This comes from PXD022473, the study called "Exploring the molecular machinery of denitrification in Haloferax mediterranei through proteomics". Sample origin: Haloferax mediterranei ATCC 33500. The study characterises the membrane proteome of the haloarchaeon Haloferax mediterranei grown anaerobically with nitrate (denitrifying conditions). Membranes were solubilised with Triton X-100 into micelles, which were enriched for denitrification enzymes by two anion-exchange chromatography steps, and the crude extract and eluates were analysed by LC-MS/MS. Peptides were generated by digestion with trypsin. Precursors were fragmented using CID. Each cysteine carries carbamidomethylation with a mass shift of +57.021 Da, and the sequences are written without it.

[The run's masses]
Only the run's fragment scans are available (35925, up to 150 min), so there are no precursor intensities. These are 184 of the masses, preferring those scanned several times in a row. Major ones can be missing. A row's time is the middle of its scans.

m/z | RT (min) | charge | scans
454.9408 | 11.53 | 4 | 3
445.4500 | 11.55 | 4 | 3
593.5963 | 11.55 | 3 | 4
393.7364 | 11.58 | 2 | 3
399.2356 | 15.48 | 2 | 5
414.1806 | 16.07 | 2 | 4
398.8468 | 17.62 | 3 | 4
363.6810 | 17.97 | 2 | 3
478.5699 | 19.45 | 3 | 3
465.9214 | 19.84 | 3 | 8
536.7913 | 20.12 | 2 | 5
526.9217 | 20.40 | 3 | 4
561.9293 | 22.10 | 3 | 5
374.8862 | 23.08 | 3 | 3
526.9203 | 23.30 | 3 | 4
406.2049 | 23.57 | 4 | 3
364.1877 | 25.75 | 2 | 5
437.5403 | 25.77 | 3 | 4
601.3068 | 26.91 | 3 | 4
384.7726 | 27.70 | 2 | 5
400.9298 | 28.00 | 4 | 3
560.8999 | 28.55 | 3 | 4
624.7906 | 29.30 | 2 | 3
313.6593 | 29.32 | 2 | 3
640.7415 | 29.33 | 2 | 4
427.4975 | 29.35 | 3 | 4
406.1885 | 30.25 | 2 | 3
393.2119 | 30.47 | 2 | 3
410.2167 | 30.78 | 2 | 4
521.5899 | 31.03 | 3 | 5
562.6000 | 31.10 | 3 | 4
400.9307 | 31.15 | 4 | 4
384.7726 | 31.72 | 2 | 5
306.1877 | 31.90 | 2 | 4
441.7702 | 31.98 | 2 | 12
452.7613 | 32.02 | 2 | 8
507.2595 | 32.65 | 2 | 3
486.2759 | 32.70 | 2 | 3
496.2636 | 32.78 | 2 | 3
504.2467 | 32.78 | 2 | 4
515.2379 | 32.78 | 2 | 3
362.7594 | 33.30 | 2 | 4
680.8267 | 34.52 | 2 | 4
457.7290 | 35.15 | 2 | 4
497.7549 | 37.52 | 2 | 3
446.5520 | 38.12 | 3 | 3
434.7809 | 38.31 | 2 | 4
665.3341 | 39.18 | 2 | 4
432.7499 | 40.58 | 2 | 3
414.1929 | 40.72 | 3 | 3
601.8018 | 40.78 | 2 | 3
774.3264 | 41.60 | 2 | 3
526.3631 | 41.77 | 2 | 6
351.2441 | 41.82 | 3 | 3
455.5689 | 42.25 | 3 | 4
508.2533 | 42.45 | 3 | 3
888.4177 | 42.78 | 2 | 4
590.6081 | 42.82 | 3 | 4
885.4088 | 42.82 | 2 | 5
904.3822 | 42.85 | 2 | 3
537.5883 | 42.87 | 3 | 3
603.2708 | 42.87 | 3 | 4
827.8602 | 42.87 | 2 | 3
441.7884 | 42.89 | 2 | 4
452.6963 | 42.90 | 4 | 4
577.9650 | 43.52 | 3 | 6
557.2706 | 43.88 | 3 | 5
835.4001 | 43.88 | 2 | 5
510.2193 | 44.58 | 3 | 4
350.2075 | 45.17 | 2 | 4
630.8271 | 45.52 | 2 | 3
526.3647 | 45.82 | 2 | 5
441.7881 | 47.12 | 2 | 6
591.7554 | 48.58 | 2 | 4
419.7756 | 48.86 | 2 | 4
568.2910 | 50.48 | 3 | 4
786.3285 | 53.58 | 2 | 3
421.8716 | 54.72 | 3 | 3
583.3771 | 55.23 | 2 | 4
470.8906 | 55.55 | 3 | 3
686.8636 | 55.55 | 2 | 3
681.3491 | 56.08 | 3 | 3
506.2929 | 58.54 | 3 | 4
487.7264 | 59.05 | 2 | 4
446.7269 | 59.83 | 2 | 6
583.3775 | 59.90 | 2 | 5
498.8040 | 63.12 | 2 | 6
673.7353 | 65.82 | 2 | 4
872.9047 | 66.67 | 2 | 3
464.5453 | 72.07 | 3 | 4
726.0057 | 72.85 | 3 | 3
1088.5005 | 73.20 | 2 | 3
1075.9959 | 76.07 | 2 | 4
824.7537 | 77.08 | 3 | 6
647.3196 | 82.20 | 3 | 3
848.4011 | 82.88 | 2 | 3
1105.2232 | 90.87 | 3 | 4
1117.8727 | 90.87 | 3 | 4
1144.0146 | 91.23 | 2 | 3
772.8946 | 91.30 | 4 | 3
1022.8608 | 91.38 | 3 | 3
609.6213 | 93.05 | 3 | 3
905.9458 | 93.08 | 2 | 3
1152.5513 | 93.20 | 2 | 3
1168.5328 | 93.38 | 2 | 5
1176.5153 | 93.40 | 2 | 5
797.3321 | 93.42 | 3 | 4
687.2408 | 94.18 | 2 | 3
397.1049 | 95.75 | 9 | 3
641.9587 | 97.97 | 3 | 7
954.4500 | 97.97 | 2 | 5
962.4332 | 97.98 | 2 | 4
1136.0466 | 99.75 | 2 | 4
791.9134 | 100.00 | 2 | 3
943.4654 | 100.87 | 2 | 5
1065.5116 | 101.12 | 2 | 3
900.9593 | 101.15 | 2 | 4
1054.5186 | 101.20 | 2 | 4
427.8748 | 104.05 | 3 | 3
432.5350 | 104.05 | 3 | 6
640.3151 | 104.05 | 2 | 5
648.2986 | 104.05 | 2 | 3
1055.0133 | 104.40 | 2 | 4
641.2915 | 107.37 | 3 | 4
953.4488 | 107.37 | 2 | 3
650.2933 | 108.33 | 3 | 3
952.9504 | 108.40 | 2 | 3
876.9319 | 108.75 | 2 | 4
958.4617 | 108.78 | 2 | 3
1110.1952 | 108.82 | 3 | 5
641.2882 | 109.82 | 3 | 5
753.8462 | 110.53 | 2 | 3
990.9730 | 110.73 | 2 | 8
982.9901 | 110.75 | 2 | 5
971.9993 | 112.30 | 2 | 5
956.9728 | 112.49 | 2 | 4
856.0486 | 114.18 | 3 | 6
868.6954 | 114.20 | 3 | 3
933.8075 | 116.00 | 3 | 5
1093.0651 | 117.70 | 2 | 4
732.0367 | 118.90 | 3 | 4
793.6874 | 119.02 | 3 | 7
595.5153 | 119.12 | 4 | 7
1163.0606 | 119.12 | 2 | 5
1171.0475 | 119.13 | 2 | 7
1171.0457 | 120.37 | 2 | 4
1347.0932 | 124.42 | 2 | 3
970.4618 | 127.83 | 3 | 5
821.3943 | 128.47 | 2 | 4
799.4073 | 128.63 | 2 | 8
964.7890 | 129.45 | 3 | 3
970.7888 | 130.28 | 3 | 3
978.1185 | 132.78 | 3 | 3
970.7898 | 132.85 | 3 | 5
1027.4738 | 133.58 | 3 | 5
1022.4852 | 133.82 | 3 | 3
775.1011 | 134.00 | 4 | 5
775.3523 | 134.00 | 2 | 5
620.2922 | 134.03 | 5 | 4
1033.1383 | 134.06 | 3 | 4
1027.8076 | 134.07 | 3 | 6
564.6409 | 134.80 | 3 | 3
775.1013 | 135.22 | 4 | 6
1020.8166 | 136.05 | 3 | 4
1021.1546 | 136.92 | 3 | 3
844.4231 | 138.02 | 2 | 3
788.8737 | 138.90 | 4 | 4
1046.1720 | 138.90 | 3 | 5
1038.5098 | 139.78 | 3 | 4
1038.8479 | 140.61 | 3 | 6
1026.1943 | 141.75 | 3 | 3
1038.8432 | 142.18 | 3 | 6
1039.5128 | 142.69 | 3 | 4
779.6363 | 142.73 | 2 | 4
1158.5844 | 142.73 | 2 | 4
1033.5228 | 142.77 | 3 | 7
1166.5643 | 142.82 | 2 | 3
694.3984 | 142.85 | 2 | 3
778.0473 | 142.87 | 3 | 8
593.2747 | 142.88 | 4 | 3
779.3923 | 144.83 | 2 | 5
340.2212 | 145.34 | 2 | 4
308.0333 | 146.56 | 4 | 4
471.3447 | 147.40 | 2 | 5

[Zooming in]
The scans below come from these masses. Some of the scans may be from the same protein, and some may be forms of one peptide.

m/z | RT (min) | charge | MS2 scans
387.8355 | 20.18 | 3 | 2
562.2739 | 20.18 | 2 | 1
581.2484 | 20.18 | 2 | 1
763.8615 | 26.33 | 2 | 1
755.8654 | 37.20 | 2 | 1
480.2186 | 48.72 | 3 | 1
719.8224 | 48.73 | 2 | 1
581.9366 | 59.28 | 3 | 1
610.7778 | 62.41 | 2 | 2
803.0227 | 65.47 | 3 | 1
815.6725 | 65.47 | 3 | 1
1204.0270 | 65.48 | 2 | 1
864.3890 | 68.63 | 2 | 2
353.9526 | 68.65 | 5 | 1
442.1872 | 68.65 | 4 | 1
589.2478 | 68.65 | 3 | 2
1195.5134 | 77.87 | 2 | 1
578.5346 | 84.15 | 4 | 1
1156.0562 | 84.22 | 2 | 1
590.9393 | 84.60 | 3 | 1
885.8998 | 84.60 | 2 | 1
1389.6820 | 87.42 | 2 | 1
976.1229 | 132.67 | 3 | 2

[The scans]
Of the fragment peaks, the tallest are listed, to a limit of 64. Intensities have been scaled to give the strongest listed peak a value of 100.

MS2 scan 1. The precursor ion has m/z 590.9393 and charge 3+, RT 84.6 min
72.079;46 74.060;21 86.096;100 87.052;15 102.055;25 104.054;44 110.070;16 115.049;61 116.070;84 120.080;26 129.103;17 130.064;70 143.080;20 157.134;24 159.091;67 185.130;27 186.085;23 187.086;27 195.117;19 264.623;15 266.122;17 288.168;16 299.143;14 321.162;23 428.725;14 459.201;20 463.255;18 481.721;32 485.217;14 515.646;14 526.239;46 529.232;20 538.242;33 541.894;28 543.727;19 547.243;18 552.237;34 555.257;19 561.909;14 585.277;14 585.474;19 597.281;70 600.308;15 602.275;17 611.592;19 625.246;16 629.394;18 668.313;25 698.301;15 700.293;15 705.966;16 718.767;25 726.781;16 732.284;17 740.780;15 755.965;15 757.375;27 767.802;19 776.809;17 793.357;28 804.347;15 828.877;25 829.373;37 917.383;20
Identified fragments:
y4 526.239
y5 +A 597.281
y5^2+ 299.143
y6 +A 668.313
y8^2+ +DW 485.217
y13^2+ 793.357
y14^2+ +A 828.877
b1 +[Carbamyl]-A 115.049
b2 +A 186.085
b8 917.383
b8^2+ 459.201
b9^2+ +W 552.237
y2-NH3 321.162
b9-NH3^2+ 543.727
imm(M) 104.054
imm(H) 110.070
imm(F) 120.080
imm(W) 159.091
y14^2+ M+1 829.373
Call: [Carbamyl]-AAFFHQGDWAAGMYR
Confidence: moderate
Source protein: Carbohydrate ABC transporter substrate-binding protein (HFX_2896, I3R8K6), if the peptide is right

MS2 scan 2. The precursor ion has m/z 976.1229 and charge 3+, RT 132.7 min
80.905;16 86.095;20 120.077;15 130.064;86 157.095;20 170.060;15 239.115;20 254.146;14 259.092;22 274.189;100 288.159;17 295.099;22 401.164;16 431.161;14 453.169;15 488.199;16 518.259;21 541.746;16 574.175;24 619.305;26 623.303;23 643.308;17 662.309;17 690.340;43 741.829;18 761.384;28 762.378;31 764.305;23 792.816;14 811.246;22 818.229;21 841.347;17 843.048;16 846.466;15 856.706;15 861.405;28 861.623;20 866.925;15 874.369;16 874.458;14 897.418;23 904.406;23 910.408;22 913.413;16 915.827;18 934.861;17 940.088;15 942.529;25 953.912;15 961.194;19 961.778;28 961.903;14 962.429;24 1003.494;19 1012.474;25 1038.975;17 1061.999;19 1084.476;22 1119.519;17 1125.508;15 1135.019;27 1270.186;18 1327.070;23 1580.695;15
Identified fragments: none made
Call: no confident match

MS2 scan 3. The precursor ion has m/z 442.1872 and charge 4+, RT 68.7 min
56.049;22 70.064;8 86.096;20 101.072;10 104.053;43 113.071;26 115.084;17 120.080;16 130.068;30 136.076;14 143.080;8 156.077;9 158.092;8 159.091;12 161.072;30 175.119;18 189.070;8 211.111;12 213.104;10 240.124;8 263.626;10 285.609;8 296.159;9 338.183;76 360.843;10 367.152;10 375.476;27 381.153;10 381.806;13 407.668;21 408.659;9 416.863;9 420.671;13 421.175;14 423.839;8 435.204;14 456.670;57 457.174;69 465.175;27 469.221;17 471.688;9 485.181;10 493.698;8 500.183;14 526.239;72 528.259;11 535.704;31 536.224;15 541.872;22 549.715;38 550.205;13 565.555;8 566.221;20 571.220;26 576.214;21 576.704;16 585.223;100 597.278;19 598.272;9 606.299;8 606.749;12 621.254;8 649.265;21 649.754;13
Identified fragments:
y1 +R 175.119
y2 +Y 338.183
y3 +M 469.221
y4 +G 526.239
y4^2+ 263.626
y5 +A 597.278
b2 +AA 143.080
b8^2+ 456.670
b9^2+ +W 549.715
b10^2+ +A 585.223
b12^2+ +AG 649.265
y1-NH3 158.092
b10-H2O^2+ 576.214
b10-NH3^2+ 576.704
int(GM) 189.070
imm(M) 104.053
imm(F) 120.080
imm(Y) 136.076
imm(W) 159.091
Call: AAFFHQGDWAAGMYR, carrying a calcium ion in place of two protons (+37.947 Da) at an undetermined site
Confidence: high
Source protein: Carbohydrate ABC transporter substrate-binding protein (HFX_2896, I3R8K6)

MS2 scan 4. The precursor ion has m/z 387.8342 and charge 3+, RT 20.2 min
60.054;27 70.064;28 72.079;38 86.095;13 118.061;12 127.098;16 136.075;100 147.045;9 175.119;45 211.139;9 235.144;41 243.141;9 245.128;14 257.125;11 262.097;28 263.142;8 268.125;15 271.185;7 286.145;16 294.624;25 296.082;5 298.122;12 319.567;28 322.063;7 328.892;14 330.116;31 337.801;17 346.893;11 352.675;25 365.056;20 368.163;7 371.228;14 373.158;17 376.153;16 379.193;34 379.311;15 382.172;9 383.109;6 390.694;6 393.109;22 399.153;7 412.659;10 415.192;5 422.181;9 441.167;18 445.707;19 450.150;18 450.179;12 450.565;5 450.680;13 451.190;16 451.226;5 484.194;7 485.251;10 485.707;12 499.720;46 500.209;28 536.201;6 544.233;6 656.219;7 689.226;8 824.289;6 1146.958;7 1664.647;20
Identified fragments:
y1 +R 175.119
y5 656.219
y8^2+ +GSV 450.179
y9^2+ +V 499.720
b2 +YV 263.142
y3-NH3 415.192
y4-H2O 485.251
y7-H2O^2+ 412.659
y8-H2O^2+ 441.167
b2-H2O 245.128
a2 235.144
imm(V) 72.079
imm(Y) 136.075
y8^2+ M+1 450.680
Call: YVGSVDAQER plus a calcium ion in place of two protons (+37.947 Da), site not determined
Confidence: low
Source protein: Carbohydrate ABC transporter substrate-binding protein (HFX_2896, I3R8K6), if the peptide is right

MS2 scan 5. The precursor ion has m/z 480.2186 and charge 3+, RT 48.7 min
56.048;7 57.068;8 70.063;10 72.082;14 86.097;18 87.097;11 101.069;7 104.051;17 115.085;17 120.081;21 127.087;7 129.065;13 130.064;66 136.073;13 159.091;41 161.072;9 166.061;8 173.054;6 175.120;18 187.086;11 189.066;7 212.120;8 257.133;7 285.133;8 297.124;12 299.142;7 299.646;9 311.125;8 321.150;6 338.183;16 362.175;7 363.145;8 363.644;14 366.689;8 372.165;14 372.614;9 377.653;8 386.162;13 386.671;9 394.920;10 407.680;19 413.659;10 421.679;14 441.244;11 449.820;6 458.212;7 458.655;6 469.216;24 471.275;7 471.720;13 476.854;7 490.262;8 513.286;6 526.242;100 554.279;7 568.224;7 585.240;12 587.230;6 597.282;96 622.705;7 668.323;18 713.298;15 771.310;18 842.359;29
Against scan 3, this peptide measures about 327.09 Da lighter. Shared peaks include that scan's y1, y2, y3, y4 and y5. Shifted by that mass, divided by the ion's charge: scan 3's b9^2+ to 386.162 (b6^2+ here), b10^2+ to 421.679 (b7^2+ here).
Identified fragments:
y1 +R 175.120
y2 +Y 338.183
y3 +M 469.216
y4 +G 526.242
y5 +A 597.282
y5^2+ 299.142
y6 +A 668.323
b2 +FH 285.133
b5 +QGD 585.240
b6 +W 771.310
b6^2+ 386.162
b7 +A 842.359
b7^2+ 421.679
y2-NH3 321.150
b5-NH3 568.224
b6-NH3^2+ 377.653
int(AG) 129.065
int(GD) 173.054
imm(M) 104.051
imm(F) 120.081
imm(Y) 136.073
imm(W) 159.091
Call: FHQGDWAAGMYR
Confidence: very high
Source protein: Carbohydrate ABC transporter substrate-binding protein (HFX_2896, I3R8K6)

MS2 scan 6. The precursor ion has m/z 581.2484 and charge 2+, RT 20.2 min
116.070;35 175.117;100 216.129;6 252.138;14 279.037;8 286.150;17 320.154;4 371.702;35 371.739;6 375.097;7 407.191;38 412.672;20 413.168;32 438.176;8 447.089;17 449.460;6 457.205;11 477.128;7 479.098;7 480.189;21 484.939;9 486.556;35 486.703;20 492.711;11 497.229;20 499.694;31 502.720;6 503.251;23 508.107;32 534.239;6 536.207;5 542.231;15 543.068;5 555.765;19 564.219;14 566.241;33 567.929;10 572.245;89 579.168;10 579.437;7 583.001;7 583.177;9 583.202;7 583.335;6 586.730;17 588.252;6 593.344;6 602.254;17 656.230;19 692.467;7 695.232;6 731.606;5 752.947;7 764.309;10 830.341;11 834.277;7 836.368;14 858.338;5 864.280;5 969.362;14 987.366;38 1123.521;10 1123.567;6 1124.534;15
Identified fragments:
y1 +R 175.117
y4 +AQE 503.251
y5 +D[Cation:Ca] 656.230
b3 +YVG 320.154
b4 +S 407.191
b8 858.338
b9 +E 987.366
y2-H2O 286.150
y7-H2O^2+ 412.672
b9-H2O 969.362
parent-H2O^2+ 572.245
Call: YVGSVDAQER, carrying a calcium ion in place of two protons (+37.947 Da) at an undetermined site
Confidence: high
Source protein: Carbohydrate ABC transporter substrate-binding protein (HFX_2896, I3R8K6)

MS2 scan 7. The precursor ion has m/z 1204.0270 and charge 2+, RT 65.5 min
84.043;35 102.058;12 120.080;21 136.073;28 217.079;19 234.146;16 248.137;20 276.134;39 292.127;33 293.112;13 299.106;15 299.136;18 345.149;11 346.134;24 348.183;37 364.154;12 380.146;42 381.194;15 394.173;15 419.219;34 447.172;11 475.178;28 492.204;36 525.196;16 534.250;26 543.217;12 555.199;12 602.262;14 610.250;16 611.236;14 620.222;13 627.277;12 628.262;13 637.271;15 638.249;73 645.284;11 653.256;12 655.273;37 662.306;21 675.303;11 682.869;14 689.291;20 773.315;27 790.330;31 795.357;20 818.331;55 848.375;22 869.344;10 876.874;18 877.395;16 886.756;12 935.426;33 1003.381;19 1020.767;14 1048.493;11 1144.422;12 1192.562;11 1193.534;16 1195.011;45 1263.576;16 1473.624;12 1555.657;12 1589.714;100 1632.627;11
Identified fragments:
y2 +SK 234.146
y3 +N 348.183
y4 +A 419.219
y5 +D 534.250
y6 +Q 662.306
y7 +W 848.375
y8 +S 935.426
y9 +I 1048.493
y11 +GS 1192.562
y12 +A 1263.576
y15 +PND 1589.714
y15^2+ 795.357
y16^2+ +Y 876.874
b2 +QF 276.134
b4 +SE 492.204
b5 +Y 655.273
b6 +Y 818.331
y6-NH3 645.284
b3-H2O 345.149
b3-NH3 346.134
b4-NH3 475.178
b5-H2O 637.271
b5-NH3 638.249
a2 248.137
a5 627.277
parent-H2O^2+ 1195.011
int(SE) 217.079
int(EY) 293.112
int(SEY) 380.146
imm(E-H2O) 84.043
imm(F) 120.080
imm(Y) 136.073
Call: QFSEYYPNDAGSISWQDANSK
Confidence: very high
Source protein: Carbohydrate ABC transporter substrate-binding protein (HFX_2896, I3R8K6)

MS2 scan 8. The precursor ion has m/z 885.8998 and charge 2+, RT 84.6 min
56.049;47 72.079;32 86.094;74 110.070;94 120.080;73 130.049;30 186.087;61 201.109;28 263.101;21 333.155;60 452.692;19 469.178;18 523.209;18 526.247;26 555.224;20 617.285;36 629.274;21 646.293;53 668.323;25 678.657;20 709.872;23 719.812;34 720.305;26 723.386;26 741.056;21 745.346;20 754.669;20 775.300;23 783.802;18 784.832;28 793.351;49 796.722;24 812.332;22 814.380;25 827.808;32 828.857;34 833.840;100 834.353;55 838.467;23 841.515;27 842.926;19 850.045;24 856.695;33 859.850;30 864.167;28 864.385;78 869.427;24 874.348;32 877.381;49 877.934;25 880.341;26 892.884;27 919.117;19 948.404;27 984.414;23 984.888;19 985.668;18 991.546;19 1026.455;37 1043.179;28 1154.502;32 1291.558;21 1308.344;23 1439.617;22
Against scan 5, this peptide measures about 332.15 Da heavier. Recurring here: that scan's y4 and y6. Moved by the same mass: that scan's b2 to 617.285 (b5 here).
Identified fragments:
y4 526.247
y6 +AA 668.323
y9 +GDW 1026.455
y10 +Q 1154.502
y11 +H 1291.558
y11^2+ 646.293
y12^2+ +F 719.812
y13^2+ +F 793.351
y14^2+ +A 828.857
b2 +[Carbamyl]-AA 186.087
b3 +F 333.155
b5 +FH 617.285
b6 +Q 745.346
y13-NH3^2+ 784.832
parent-NH3^2+ 877.381
imm(H) 110.070
imm(F) 120.080
Call: [Carbamyl]-AAFFHQGDWAAGMYR
Confidence: moderate
Source protein: Carbohydrate ABC transporter substrate-binding protein (HFX_2896, I3R8K6), if the peptide is right

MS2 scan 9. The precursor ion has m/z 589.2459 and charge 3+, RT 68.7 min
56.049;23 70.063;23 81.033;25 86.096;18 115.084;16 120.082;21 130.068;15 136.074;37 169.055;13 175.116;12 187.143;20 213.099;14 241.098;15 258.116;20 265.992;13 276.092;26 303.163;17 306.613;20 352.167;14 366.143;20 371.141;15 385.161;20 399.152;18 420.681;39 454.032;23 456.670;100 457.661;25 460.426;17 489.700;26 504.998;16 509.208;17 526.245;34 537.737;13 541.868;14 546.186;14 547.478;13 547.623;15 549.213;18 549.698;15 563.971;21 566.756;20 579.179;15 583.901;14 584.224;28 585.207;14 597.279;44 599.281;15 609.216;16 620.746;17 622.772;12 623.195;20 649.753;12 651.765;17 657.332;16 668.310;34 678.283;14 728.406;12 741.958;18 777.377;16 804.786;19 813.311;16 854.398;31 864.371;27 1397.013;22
Identified fragments: none made
Call: none found

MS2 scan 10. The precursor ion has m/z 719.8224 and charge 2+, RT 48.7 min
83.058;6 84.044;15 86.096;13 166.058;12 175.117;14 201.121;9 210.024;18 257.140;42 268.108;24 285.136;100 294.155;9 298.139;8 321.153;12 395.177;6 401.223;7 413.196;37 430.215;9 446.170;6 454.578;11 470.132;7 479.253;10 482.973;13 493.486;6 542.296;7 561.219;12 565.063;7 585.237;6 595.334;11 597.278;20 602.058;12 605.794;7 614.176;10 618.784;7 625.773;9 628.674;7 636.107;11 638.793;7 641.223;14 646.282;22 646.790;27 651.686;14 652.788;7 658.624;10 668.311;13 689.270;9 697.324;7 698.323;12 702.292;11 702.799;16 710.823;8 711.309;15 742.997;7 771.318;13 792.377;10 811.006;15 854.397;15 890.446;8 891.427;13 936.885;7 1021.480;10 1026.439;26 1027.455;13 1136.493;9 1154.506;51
Same neutral mass as scan 5, at another charge and at about the same time. Shared peaks include scan 5's b2, b5, b6, y1, y5 and y6.
Identified fragments:
y1 +R 175.117
y5 597.278
y6 +A 668.311
y7 +W 854.397
y9 +GD 1026.439
y10 +Q 1154.506
y11^2+ +H 646.282
b2 +FH 285.136
b3 +Q 413.196
b5 +GD 585.237
b6 +W 771.318
y2-NH3 321.153
y10-H2O 1136.493
b3-H2O 395.177
a2 257.140
parent-H2O^2+ 710.823
parent-NH3^2+ 711.309
imm(Q-NH3) 84.044
y11^2+ M+1 646.790
Call: FHQGDWAAGMYR
Confidence: very high
Source protein: Carbohydrate ABC transporter substrate-binding protein (HFX_2896, I3R8K6)

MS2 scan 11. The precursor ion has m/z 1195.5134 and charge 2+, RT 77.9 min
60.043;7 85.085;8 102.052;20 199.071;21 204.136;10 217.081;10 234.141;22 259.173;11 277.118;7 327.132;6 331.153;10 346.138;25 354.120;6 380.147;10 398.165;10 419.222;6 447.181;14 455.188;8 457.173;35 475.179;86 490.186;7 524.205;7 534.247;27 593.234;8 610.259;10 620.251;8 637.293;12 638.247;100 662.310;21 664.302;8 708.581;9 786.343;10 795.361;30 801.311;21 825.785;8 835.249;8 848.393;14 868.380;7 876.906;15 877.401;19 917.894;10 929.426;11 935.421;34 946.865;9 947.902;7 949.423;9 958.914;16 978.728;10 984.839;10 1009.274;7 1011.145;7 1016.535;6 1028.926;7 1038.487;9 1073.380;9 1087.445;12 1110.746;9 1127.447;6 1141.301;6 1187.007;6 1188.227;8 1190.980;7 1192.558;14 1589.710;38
Relative to scan 7, this peptide measures about 17.03 Da lighter. The peaks in common include scan 7's y4, y5, y6, y7, y8, y11, y15 and y15^2+. Shifted by that mass: scan 7's b4 to 475.179, b5 to 638.247, b6 to 801.311.
Identified fragments:
y2 +SK 234.141
y4 +AN 419.222
y5 +D 534.247
y6 +Q 662.310
y7 +W 848.393
y8 +S 935.421
y11 +GSI 1192.558
y15 1589.710
y15^2+ 795.361
y16^2+ +Y 876.906
b3 +[Gln->pyro-Glu]-QFS 346.138
b4 +E 475.179
b5 +Y 638.247
b6 +Y 801.311
b9 +PND 1127.447
y15-H2O^2+ 786.343
y16-NH3^2+ 868.380
y17-H2O^2+ 949.423
b4-H2O 457.173
parent-NH3^2+ 1187.007
int(SE-H2O) 199.071
int(SE) 217.081
int(YY) 327.132
int(SEY) 380.147
int(PNDA) 398.165
int(PNDAG) 455.188
imm(S) 60.043
y16^2+ M+1 877.401
Call: [Gln->pyro-Glu]-QFSEYYPNDAGSISWQDANSK
Confidence: very high
Source protein: Carbohydrate ABC transporter substrate-binding protein (HFX_2896, I3R8K6)

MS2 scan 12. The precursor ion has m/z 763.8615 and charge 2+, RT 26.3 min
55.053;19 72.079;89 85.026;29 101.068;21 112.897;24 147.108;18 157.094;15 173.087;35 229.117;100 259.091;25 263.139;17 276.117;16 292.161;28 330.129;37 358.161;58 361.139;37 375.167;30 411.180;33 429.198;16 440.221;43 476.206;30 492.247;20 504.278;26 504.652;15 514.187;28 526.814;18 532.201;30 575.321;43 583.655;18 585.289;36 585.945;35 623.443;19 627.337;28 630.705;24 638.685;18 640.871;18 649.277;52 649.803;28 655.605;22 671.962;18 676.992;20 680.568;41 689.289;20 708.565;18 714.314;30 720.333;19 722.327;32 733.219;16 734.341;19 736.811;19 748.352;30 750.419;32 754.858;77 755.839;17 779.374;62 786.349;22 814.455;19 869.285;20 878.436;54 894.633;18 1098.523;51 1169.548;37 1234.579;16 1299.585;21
Identified fragments:
y4 504.278
y5 +A 575.321
y7 +GM[Oxidation] 779.374
y8 +V 878.436
y10 +GY 1098.523
y11 +A 1169.548
y11^2+ 585.289
y12^2+ +E 649.803
y13^2+ +E 714.314
b2 +VE 229.117
b3 +E 358.161
b4 +A 429.198
b6 +GY 649.277
b7 +V 748.352
b4-H2O 411.180
parent-H2O^2+ 754.858
int(EE) 259.091
int(YV) 263.139
int(EEA) 330.129
int(VGM[Oxidation]A) 375.167
imm(V) 72.079
Call: VEEAGYVGM[Oxidation]AQQTK
Confidence: very high
Source protein: Carbohydrate ABC transporter substrate-binding protein (HFX_2896, I3R8K6)

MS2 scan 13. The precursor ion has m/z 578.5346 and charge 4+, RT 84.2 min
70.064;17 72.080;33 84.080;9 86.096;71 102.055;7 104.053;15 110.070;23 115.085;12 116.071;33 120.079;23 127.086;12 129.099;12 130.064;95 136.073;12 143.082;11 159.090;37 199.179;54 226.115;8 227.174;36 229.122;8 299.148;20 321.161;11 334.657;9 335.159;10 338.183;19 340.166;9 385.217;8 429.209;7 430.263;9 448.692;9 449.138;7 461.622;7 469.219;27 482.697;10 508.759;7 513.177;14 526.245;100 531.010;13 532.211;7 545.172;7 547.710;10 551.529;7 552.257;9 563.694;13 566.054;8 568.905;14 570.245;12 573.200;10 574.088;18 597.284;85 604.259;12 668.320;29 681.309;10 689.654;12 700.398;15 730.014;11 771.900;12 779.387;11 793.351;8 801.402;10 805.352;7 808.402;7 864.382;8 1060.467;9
Identified fragments:
y2 +YR 338.183
y3 +M 469.219
y4 +G 526.245
y5 +A 597.284
y5^2+ 299.148
y6 +A 668.320
y6^2+ 334.657
y13^2+ 793.351
y15^2+ +AA 864.382
b2 +LI 227.174
y2-NH3 321.161
b19-NH3^2+ 1060.467
a2 199.179
int(AA-CO) 115.085
int(AA) 143.082
int(EGK[Carbamyl]A) 429.209
imm(L/I) 86.096
imm(E) 102.055
imm(M) 104.053
imm(H) 110.070
imm(F) 120.079
imm(Y) 136.073
imm(W) 159.090
Call: LIEGK[Carbamyl]AAFFHQGDWAAGMYR
Confidence: low
Source protein: Carbohydrate ABC transporter substrate-binding protein (HFX_2896, I3R8K6), if the peptide is right

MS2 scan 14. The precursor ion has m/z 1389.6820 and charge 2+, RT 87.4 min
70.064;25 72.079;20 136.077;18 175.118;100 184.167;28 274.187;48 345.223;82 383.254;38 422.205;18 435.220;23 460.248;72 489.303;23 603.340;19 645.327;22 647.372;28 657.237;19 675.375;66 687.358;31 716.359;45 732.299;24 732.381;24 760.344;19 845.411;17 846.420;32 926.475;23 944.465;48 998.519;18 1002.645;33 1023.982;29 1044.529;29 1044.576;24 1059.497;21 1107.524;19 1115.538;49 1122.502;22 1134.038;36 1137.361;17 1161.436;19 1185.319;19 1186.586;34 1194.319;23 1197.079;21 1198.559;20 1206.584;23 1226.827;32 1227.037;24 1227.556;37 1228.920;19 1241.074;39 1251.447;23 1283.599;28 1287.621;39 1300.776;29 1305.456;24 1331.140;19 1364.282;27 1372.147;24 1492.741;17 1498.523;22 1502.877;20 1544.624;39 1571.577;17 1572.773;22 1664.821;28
Identified fragments:
y1 +R 175.118
y2 +V 274.187
y3 +A 345.223
y4 +D 460.248
y6 +NA 645.327
y7 +A 716.359
y8 +E 845.411
y11 +GNV 1115.538
y12 +A 1186.586
y13 +T 1287.621
y16 +ADV 1572.773
y20^2+ 1023.982
y22^2+ +YG 1134.038
y23^2+ +E 1198.559
y24^2+ +G 1227.037
y25^2+ +L 1283.599
b6 675.375
b7 +G 732.381
b9 +PD 944.465
b11 +VY 1206.584
y26-H2O^2+ 1331.140
b9-H2O 926.475
a6 647.372
imm(P) 70.064
imm(V) 72.079
imm(Y) 136.077
Call: VLLGEYGPDVYADVTAGNVEANADAVR
Confidence: very high
Source protein: Carbohydrate ABC transporter substrate-binding protein (HFX_2896, I3R8K6)

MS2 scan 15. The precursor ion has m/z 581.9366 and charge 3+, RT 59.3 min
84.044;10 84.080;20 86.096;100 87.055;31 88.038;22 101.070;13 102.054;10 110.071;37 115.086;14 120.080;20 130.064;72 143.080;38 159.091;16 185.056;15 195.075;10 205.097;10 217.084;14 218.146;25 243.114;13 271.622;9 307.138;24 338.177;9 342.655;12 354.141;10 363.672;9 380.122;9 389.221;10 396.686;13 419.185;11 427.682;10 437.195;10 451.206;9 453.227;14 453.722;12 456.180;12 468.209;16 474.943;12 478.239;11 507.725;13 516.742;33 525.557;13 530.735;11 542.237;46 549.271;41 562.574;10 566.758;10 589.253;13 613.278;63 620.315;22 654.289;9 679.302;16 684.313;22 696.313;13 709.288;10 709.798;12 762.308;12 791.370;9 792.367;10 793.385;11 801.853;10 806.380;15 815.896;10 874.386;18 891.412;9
Identified fragments:
y2 +YR 338.177
y3^2+ +M[Oxidation] 243.114
y4 +G 542.237
y4^2+ 271.622
y5 +A 613.278
y5^2+ 307.138
y6 +A 684.313
y6^2+ 342.655
y11^2+ 654.289
b2 +AA 143.080
b8 874.386
b9^2+ +W 530.735
y4-CH4SO 478.239
y6-CH4SO 620.315
a2 115.086
imm(Q-NH3) 84.044
imm(D) 88.038
imm(Q) 101.070
imm(H) 110.071
imm(F) 120.080
imm(W) 159.091
Call: AAFFHQGDWAAGM[Oxidation]YR
Confidence: high
Source protein: Carbohydrate ABC transporter substrate-binding protein (HFX_2896, I3R8K6)

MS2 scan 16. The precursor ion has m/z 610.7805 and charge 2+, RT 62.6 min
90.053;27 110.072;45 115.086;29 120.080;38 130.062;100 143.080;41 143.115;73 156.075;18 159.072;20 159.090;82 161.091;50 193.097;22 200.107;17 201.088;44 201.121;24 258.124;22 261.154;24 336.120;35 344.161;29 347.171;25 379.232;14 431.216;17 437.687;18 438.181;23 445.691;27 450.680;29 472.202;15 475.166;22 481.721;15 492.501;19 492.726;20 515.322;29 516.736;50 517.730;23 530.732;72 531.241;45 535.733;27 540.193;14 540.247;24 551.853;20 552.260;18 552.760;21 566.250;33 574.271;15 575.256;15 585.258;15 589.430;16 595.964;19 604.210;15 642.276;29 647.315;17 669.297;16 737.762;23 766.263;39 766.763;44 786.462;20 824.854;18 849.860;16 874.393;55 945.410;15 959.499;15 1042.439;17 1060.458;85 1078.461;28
Identified fragments:
y1 +A 90.053
y2 +A 161.091
y3 +W 347.171
y9 1078.461
y10^2+ +A 575.256
b2 +AA 143.080
b5 +FFH 574.271
b9 1060.458
b9^2+ 530.732
b10^2+ +A 566.250
b9-H2O 1042.439
a2 115.086
imm(H) 110.072
imm(F) 120.080
imm(W) 159.090
Call: AAFFHQGDWAA
Confidence: very high
Source protein: Carbohydrate ABC transporter substrate-binding protein (HFX_2896, I3R8K6)

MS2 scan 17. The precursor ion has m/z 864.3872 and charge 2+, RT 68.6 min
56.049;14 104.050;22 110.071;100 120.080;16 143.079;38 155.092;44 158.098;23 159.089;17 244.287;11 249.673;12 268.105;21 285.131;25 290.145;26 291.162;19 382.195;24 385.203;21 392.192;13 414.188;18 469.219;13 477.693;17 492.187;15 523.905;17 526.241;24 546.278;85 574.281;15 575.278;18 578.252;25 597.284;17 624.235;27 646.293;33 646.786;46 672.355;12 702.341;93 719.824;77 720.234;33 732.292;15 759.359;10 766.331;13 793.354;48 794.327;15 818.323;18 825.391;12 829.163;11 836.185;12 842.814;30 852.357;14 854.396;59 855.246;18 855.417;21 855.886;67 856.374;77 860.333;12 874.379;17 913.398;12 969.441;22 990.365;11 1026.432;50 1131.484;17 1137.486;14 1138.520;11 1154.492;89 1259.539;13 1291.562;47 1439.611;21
Against scan 3, this peptide measures about 37.96 Da lighter. Recurring here: scan 3's b2, y3, y4 and y5.
Identified fragments:
y3 +MYR 469.219
y4 +G 526.241
y5 +A 597.284
y7 +WA 854.396
y8 +D 969.441
y9 +G 1026.432
y10 +Q 1154.492
y11 +H 1291.562
y11^2+ 646.293
y12^2+ +F 719.824
y13^2+ +F 793.354
b2 +AA 143.079
b3 +F 290.145
b5 +FH 574.281
b6 +Q 702.341
b7 +G 759.359
b8 +D 874.379
b10 +WA 1131.484
b12 +AG 1259.539
y10-NH3 1137.486
b8-H2O 856.374
a5 546.278
parent-NH3^2+ 855.886
imm(M) 104.050
imm(H) 110.071
imm(F) 120.080
imm(W) 159.089
Call: AAFFHQGDWAAGMYR
Confidence: high
Source protein: Carbohydrate ABC transporter substrate-binding protein (HFX_2896, I3R8K6)

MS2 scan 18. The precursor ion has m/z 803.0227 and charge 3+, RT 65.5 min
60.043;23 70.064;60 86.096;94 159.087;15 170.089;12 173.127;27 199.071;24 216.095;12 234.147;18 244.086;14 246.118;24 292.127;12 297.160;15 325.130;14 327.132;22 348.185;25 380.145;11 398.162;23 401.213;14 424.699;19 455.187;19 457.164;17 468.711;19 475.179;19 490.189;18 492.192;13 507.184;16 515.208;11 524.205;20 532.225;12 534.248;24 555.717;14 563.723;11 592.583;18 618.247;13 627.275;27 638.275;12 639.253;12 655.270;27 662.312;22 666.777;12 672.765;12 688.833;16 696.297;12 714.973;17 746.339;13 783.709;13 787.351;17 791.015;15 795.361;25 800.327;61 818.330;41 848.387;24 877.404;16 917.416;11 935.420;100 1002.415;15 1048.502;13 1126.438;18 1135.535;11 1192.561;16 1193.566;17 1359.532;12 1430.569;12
The same neutral mass as scan 7, at another charge and at about the same time. Recurring here: scan 7's y3, y5, y6, y7, y8, y9, y11 and y15^2+.
Identified fragments:
y2 +SK 234.147
y3 +N 348.185
y5 +DA 534.248
y6 +Q 662.312
y7 +W 848.387
y7^2+ 424.699
y8 +S 935.420
y9 +I 1048.502
y10 +S 1135.535
y11 +G 1192.561
y15^2+ 795.361
b5 655.270
b6 +Y 818.330
b12 1359.532
y4-H2O 401.213
y8-H2O 917.416
b4-NH3 475.179
b6-H2O 800.327
b9-H2O 1126.438
a5 627.275
int(AGS) 216.095
int(YY) 327.132
int(SEY) 380.145
int(PNDAG) 455.187
int(YPND) 490.189
imm(S) 60.043
imm(P) 70.064
imm(L/I) 86.096
y11 M+1 1193.566
Call: QFSEYYPNDAGSISWQDANSK
Confidence: very high
Source protein: Carbohydrate ABC transporter substrate-binding protein (HFX_2896, I3R8K6)

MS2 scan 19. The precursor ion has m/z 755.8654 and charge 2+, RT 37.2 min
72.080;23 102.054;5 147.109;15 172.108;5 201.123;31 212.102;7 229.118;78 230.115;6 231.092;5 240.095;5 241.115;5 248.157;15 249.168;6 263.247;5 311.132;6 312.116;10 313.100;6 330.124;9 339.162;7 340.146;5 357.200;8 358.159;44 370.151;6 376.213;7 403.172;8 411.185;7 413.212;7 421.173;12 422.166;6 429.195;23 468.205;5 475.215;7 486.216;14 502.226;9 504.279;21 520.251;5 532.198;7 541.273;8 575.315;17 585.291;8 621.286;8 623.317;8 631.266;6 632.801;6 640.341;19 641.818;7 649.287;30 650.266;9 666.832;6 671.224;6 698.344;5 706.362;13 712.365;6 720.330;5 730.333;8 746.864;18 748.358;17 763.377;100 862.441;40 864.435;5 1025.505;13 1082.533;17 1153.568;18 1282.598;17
Compared with scan 12, the neutral mass is about 15.99 Da lighter. Shared peaks include scan 12's b2, b3, b4, b6, b7, y4 and y5. Shifted by that mass, divided by the ion's charge: scan 12's y7 to 763.377, y8 to 862.441, y10 to 1082.533, y11 to 1153.568, y12^2+ to 641.818.
Identified fragments:
y2 +TK 248.157
y3 +Q 376.213
y4 +Q 504.279
y5 +A 575.315
y6 +M 706.362
y7 +G 763.377
y8 +V 862.441
y9 +Y 1025.505
y10 +G 1082.533
y11 +A 1153.568
y12 +E 1282.598
y12^2+ 641.818
b2 +VE 229.118
b3 +E 358.159
b4 +A 429.195
b5 +G 486.216
b6 +Y 649.287
b7 +V 748.358
y12-H2O^2+ 632.801
b3-H2O 340.146
b4-H2O 411.185
b5-H2O 468.205
b6-H2O 631.266
b7-H2O 730.333
a2 201.123
a6 621.286
parent-H2O^2+ 746.864
int(QT-H2O) 212.102
int(QT) 230.115
int(EAGY) 421.173
imm(V) 72.080
imm(E) 102.054
Call: VEEAGYVGMAQQTK
Confidence: very high
Source protein: Carbohydrate ABC transporter substrate-binding protein (HFX_2896, I3R8K6)

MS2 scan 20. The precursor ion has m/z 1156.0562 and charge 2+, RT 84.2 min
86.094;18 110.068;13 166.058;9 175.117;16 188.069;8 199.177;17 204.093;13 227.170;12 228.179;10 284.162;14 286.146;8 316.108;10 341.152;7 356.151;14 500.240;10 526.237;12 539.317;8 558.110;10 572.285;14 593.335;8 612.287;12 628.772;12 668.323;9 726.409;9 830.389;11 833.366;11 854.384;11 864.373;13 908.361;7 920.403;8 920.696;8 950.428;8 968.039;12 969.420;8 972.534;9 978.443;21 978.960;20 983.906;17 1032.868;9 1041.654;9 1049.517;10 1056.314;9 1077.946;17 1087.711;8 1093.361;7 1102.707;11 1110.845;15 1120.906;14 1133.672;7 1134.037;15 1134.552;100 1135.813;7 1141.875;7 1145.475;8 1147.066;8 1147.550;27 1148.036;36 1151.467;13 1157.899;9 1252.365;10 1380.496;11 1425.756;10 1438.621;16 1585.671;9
Identified fragments:
y1 +R 175.117
y4 +GMY 526.237
y6 +AA 668.323
y7 +W 854.384
y8 +D 969.420
y12 1438.621
y13 +F 1585.671
y15^2+ +AA 864.373
y17^2+ +GK[Carbamyl] 978.443
b2 +LI 227.170
b7 726.409
b18-NH3^2+ 978.960
a2 199.177
parent-H2O^2+ 1147.066
parent-NH3^2+ 1147.550
imm(L/I) 86.094
imm(H) 110.068
Call: LIEGK[Carbamyl]AAFFHQGDWAAGMYR
Confidence: low
Source protein: Carbohydrate ABC transporter substrate-binding protein (HFX_2896, I3R8K6), if the peptide is right

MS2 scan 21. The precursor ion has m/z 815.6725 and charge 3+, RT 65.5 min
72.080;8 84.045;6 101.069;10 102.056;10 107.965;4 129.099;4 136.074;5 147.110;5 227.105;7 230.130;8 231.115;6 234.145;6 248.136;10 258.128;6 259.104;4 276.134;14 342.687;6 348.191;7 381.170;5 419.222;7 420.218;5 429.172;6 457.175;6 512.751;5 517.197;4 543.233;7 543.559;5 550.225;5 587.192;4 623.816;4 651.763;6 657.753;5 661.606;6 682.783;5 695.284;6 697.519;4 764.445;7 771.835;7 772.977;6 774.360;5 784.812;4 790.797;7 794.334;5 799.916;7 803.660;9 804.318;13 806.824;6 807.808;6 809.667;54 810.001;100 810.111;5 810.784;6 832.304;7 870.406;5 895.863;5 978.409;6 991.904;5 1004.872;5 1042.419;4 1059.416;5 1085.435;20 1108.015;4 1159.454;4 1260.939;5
Identified fragments:
y1 +K 147.110
y2 +S 234.145
y3 +N 348.191
y4 +A 419.222
y16^2+ 895.863
y19^2+ +SEY 1085.435
y20^3+ +F 772.977
b2 +QF 276.134
b2-H2O 258.128
b2-NH3 259.104
a2 248.136
parent-H2O^3+ 809.667
parent-NH3^3+ 810.001
imm(E-H2O) 84.045
imm(E) 102.056
imm(Y) 136.074
Call: QFSEYYPNDAGSISWQDANSK, carrying a calcium ion in place of two protons (+37.947 Da) at an undetermined site
Confidence: low
Source protein: Carbohydrate ABC transporter substrate-binding protein (HFX_2896, I3R8K6), if the peptide is right

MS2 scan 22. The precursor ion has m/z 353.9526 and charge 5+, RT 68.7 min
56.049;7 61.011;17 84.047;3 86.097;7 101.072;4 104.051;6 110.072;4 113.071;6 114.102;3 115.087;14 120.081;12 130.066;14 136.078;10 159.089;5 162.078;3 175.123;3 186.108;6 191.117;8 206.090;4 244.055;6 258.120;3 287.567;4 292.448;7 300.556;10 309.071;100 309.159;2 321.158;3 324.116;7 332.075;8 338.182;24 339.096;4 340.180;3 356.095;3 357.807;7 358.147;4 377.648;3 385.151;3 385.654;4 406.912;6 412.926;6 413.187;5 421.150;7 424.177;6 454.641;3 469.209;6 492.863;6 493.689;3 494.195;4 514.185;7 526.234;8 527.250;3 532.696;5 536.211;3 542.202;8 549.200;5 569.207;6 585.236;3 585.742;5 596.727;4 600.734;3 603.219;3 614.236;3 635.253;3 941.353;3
Identified fragments:
y2 +YR 338.182
y3 +M 469.209
y4 +G 526.234
y9^2+ 532.696
y10^2+ +Q 596.727
y12^3+ +FH 492.863
b10^2+ 585.236
y2-NH3 321.158
a2 115.087
int(FHQ) 413.187
imm(M) 104.051
imm(H) 110.072
imm(F) 120.081
imm(Y) 136.078
imm(W) 159.089
Call: AAFFHQGDWAAGMYR + a potassium ion in place of a proton (+37.956 Da) (site open)
Confidence: very low
Source protein: Carbohydrate ABC transporter substrate-binding protein (HFX_2896, I3R8K6), if the peptide is right

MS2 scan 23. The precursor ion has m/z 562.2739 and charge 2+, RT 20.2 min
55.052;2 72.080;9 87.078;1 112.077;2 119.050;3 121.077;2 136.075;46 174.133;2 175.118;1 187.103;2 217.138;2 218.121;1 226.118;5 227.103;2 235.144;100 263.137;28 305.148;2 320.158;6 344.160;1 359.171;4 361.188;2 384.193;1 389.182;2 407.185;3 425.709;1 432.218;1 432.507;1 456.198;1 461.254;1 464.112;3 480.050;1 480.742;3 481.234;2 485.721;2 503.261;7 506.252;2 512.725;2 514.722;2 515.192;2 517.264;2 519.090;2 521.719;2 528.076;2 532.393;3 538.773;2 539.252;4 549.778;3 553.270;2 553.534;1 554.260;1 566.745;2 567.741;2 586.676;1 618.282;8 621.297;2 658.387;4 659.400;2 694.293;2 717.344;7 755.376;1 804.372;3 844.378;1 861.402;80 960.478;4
Compared with scan 6, this peptide measures about 37.95 Da lighter. The peaks in common include that scan's b3, b4, y1 and y4. Shifted by that mass: that scan's y5 to 618.282.
Identified fragments:
y1 +R 175.118
y3 +QE 432.218
y4 +A 503.261
y5 +D 618.282
y6 +V 717.344
y7 +S 804.372
y8 +G 861.402
y9 +V 960.478
y9^2+ 480.742
b2 +YV 263.137
b3 +G 320.158
b4 +S 407.185
b5 +V 506.252
b6 +D 621.297
y8-NH3 844.378
b4-H2O 389.182
a2 235.144
parent-H2O^2+ 553.270
imm(V) 72.080
imm(Y) 136.075
Call: YVGSVDAQER
Confidence: very high
Source protein: Carbohydrate ABC transporter substrate-binding protein (HFX_2896, I3R8K6)

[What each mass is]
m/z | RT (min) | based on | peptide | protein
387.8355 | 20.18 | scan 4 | YVGSVDAQER with a calcium ion in place of two protons (+37.947 Da) (unlocalised) (only a guess) | Carbohydrate ABC transporter substrate-binding protein (I3R8K6), if the peptide is right
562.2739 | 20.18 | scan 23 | YVGSVDAQER | Carbohydrate ABC transporter substrate-binding protein (I3R8K6)
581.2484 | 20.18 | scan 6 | YVGSVDAQER and a calcium ion in place of two protons (+37.947 Da), position not fixed by the fragments | Carbohydrate ABC transporter substrate-binding protein (I3R8K6)
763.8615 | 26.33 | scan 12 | VEEAGYVGM[Oxidation]AQQTK | Carbohydrate ABC transporter substrate-binding protein (I3R8K6)
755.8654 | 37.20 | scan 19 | VEEAGYVGMAQQTK | Carbohydrate ABC transporter substrate-binding protein (I3R8K6)
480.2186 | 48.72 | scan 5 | FHQGDWAAGMYR | Carbohydrate ABC transporter substrate-binding protein (I3R8K6)
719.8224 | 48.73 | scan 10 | FHQGDWAAGMYR | Carbohydrate ABC transporter substrate-binding protein (I3R8K6)
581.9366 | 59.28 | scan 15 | AAFFHQGDWAAGM[Oxidation]YR | Carbohydrate ABC transporter substrate-binding protein (I3R8K6)
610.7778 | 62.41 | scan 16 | AAFFHQGDWAA | Carbohydrate ABC transporter substrate-binding protein (I3R8K6)
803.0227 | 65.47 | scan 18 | QFSEYYPNDAGSISWQDANSK | Carbohydrate ABC transporter substrate-binding protein (I3R8K6)
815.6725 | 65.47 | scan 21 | QFSEYYPNDAGSISWQDANSK with a calcium ion in place of two protons (+37.947 Da) (unlocalised) (only a guess) | Carbohydrate ABC transporter substrate-binding protein (I3R8K6), if the peptide is right
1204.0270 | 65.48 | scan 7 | QFSEYYPNDAGSISWQDANSK | Carbohydrate ABC transporter substrate-binding protein (I3R8K6)
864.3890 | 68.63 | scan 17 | AAFFHQGDWAAGMYR | Carbohydrate ABC transporter substrate-binding protein (I3R8K6)
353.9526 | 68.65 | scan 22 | AAFFHQGDWAAGMYR and a potassium ion in place of a proton (+37.956 Da), position not fixed by the fragments (only a guess) | Carbohydrate ABC transporter substrate-binding protein (I3R8K6), if the peptide is right
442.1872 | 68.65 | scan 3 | AAFFHQGDWAAGMYR with a calcium ion in place of two protons (+37.947 Da) (unlocalised) | Carbohydrate ABC transporter substrate-binding protein (I3R8K6)
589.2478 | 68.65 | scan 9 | not assigned | -
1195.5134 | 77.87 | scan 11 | [Gln->pyro-Glu]-QFSEYYPNDAGSISWQDANSK | Carbohydrate ABC transporter substrate-binding protein (I3R8K6)
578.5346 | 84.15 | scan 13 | LIEGK[Carbamyl]AAFFHQGDWAAGMYR (only a guess) | Carbohydrate ABC transporter substrate-binding protein (I3R8K6), if the peptide is right
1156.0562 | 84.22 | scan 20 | LIEGK[Carbamyl]AAFFHQGDWAAGMYR (only a guess) | Carbohydrate ABC transporter substrate-binding protein (I3R8K6), if the peptide is right
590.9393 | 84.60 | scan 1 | [Carbamyl]-AAFFHQGDWAAGMYR (uncertain) | Carbohydrate ABC transporter substrate-binding protein (I3R8K6), if the peptide is right
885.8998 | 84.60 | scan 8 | [Carbamyl]-AAFFHQGDWAAGMYR (uncertain) | Carbohydrate ABC transporter substrate-binding protein (I3R8K6), if the peptide is right
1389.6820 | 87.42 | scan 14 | VLLGEYGPDVYADVTAGNVEANADAVR | Carbohydrate ABC transporter substrate-binding protein (I3R8K6)
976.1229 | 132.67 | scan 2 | not assigned | -

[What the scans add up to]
- Scans 3, 5, 6, 7, 10, 11, 12, 14, 15, 16, 17, 18, 19 and 23: 7 peptides of Carbohydrate ABC transporter substrate-binding protein (HFX_2896, I3R8K6). These scans cover residues 219-232, 244-270, 278-298, 304-318 and 366-375 of its 454 residues. Scans 1, 4, 8, 13, 20, 21 and 22 may belong here too.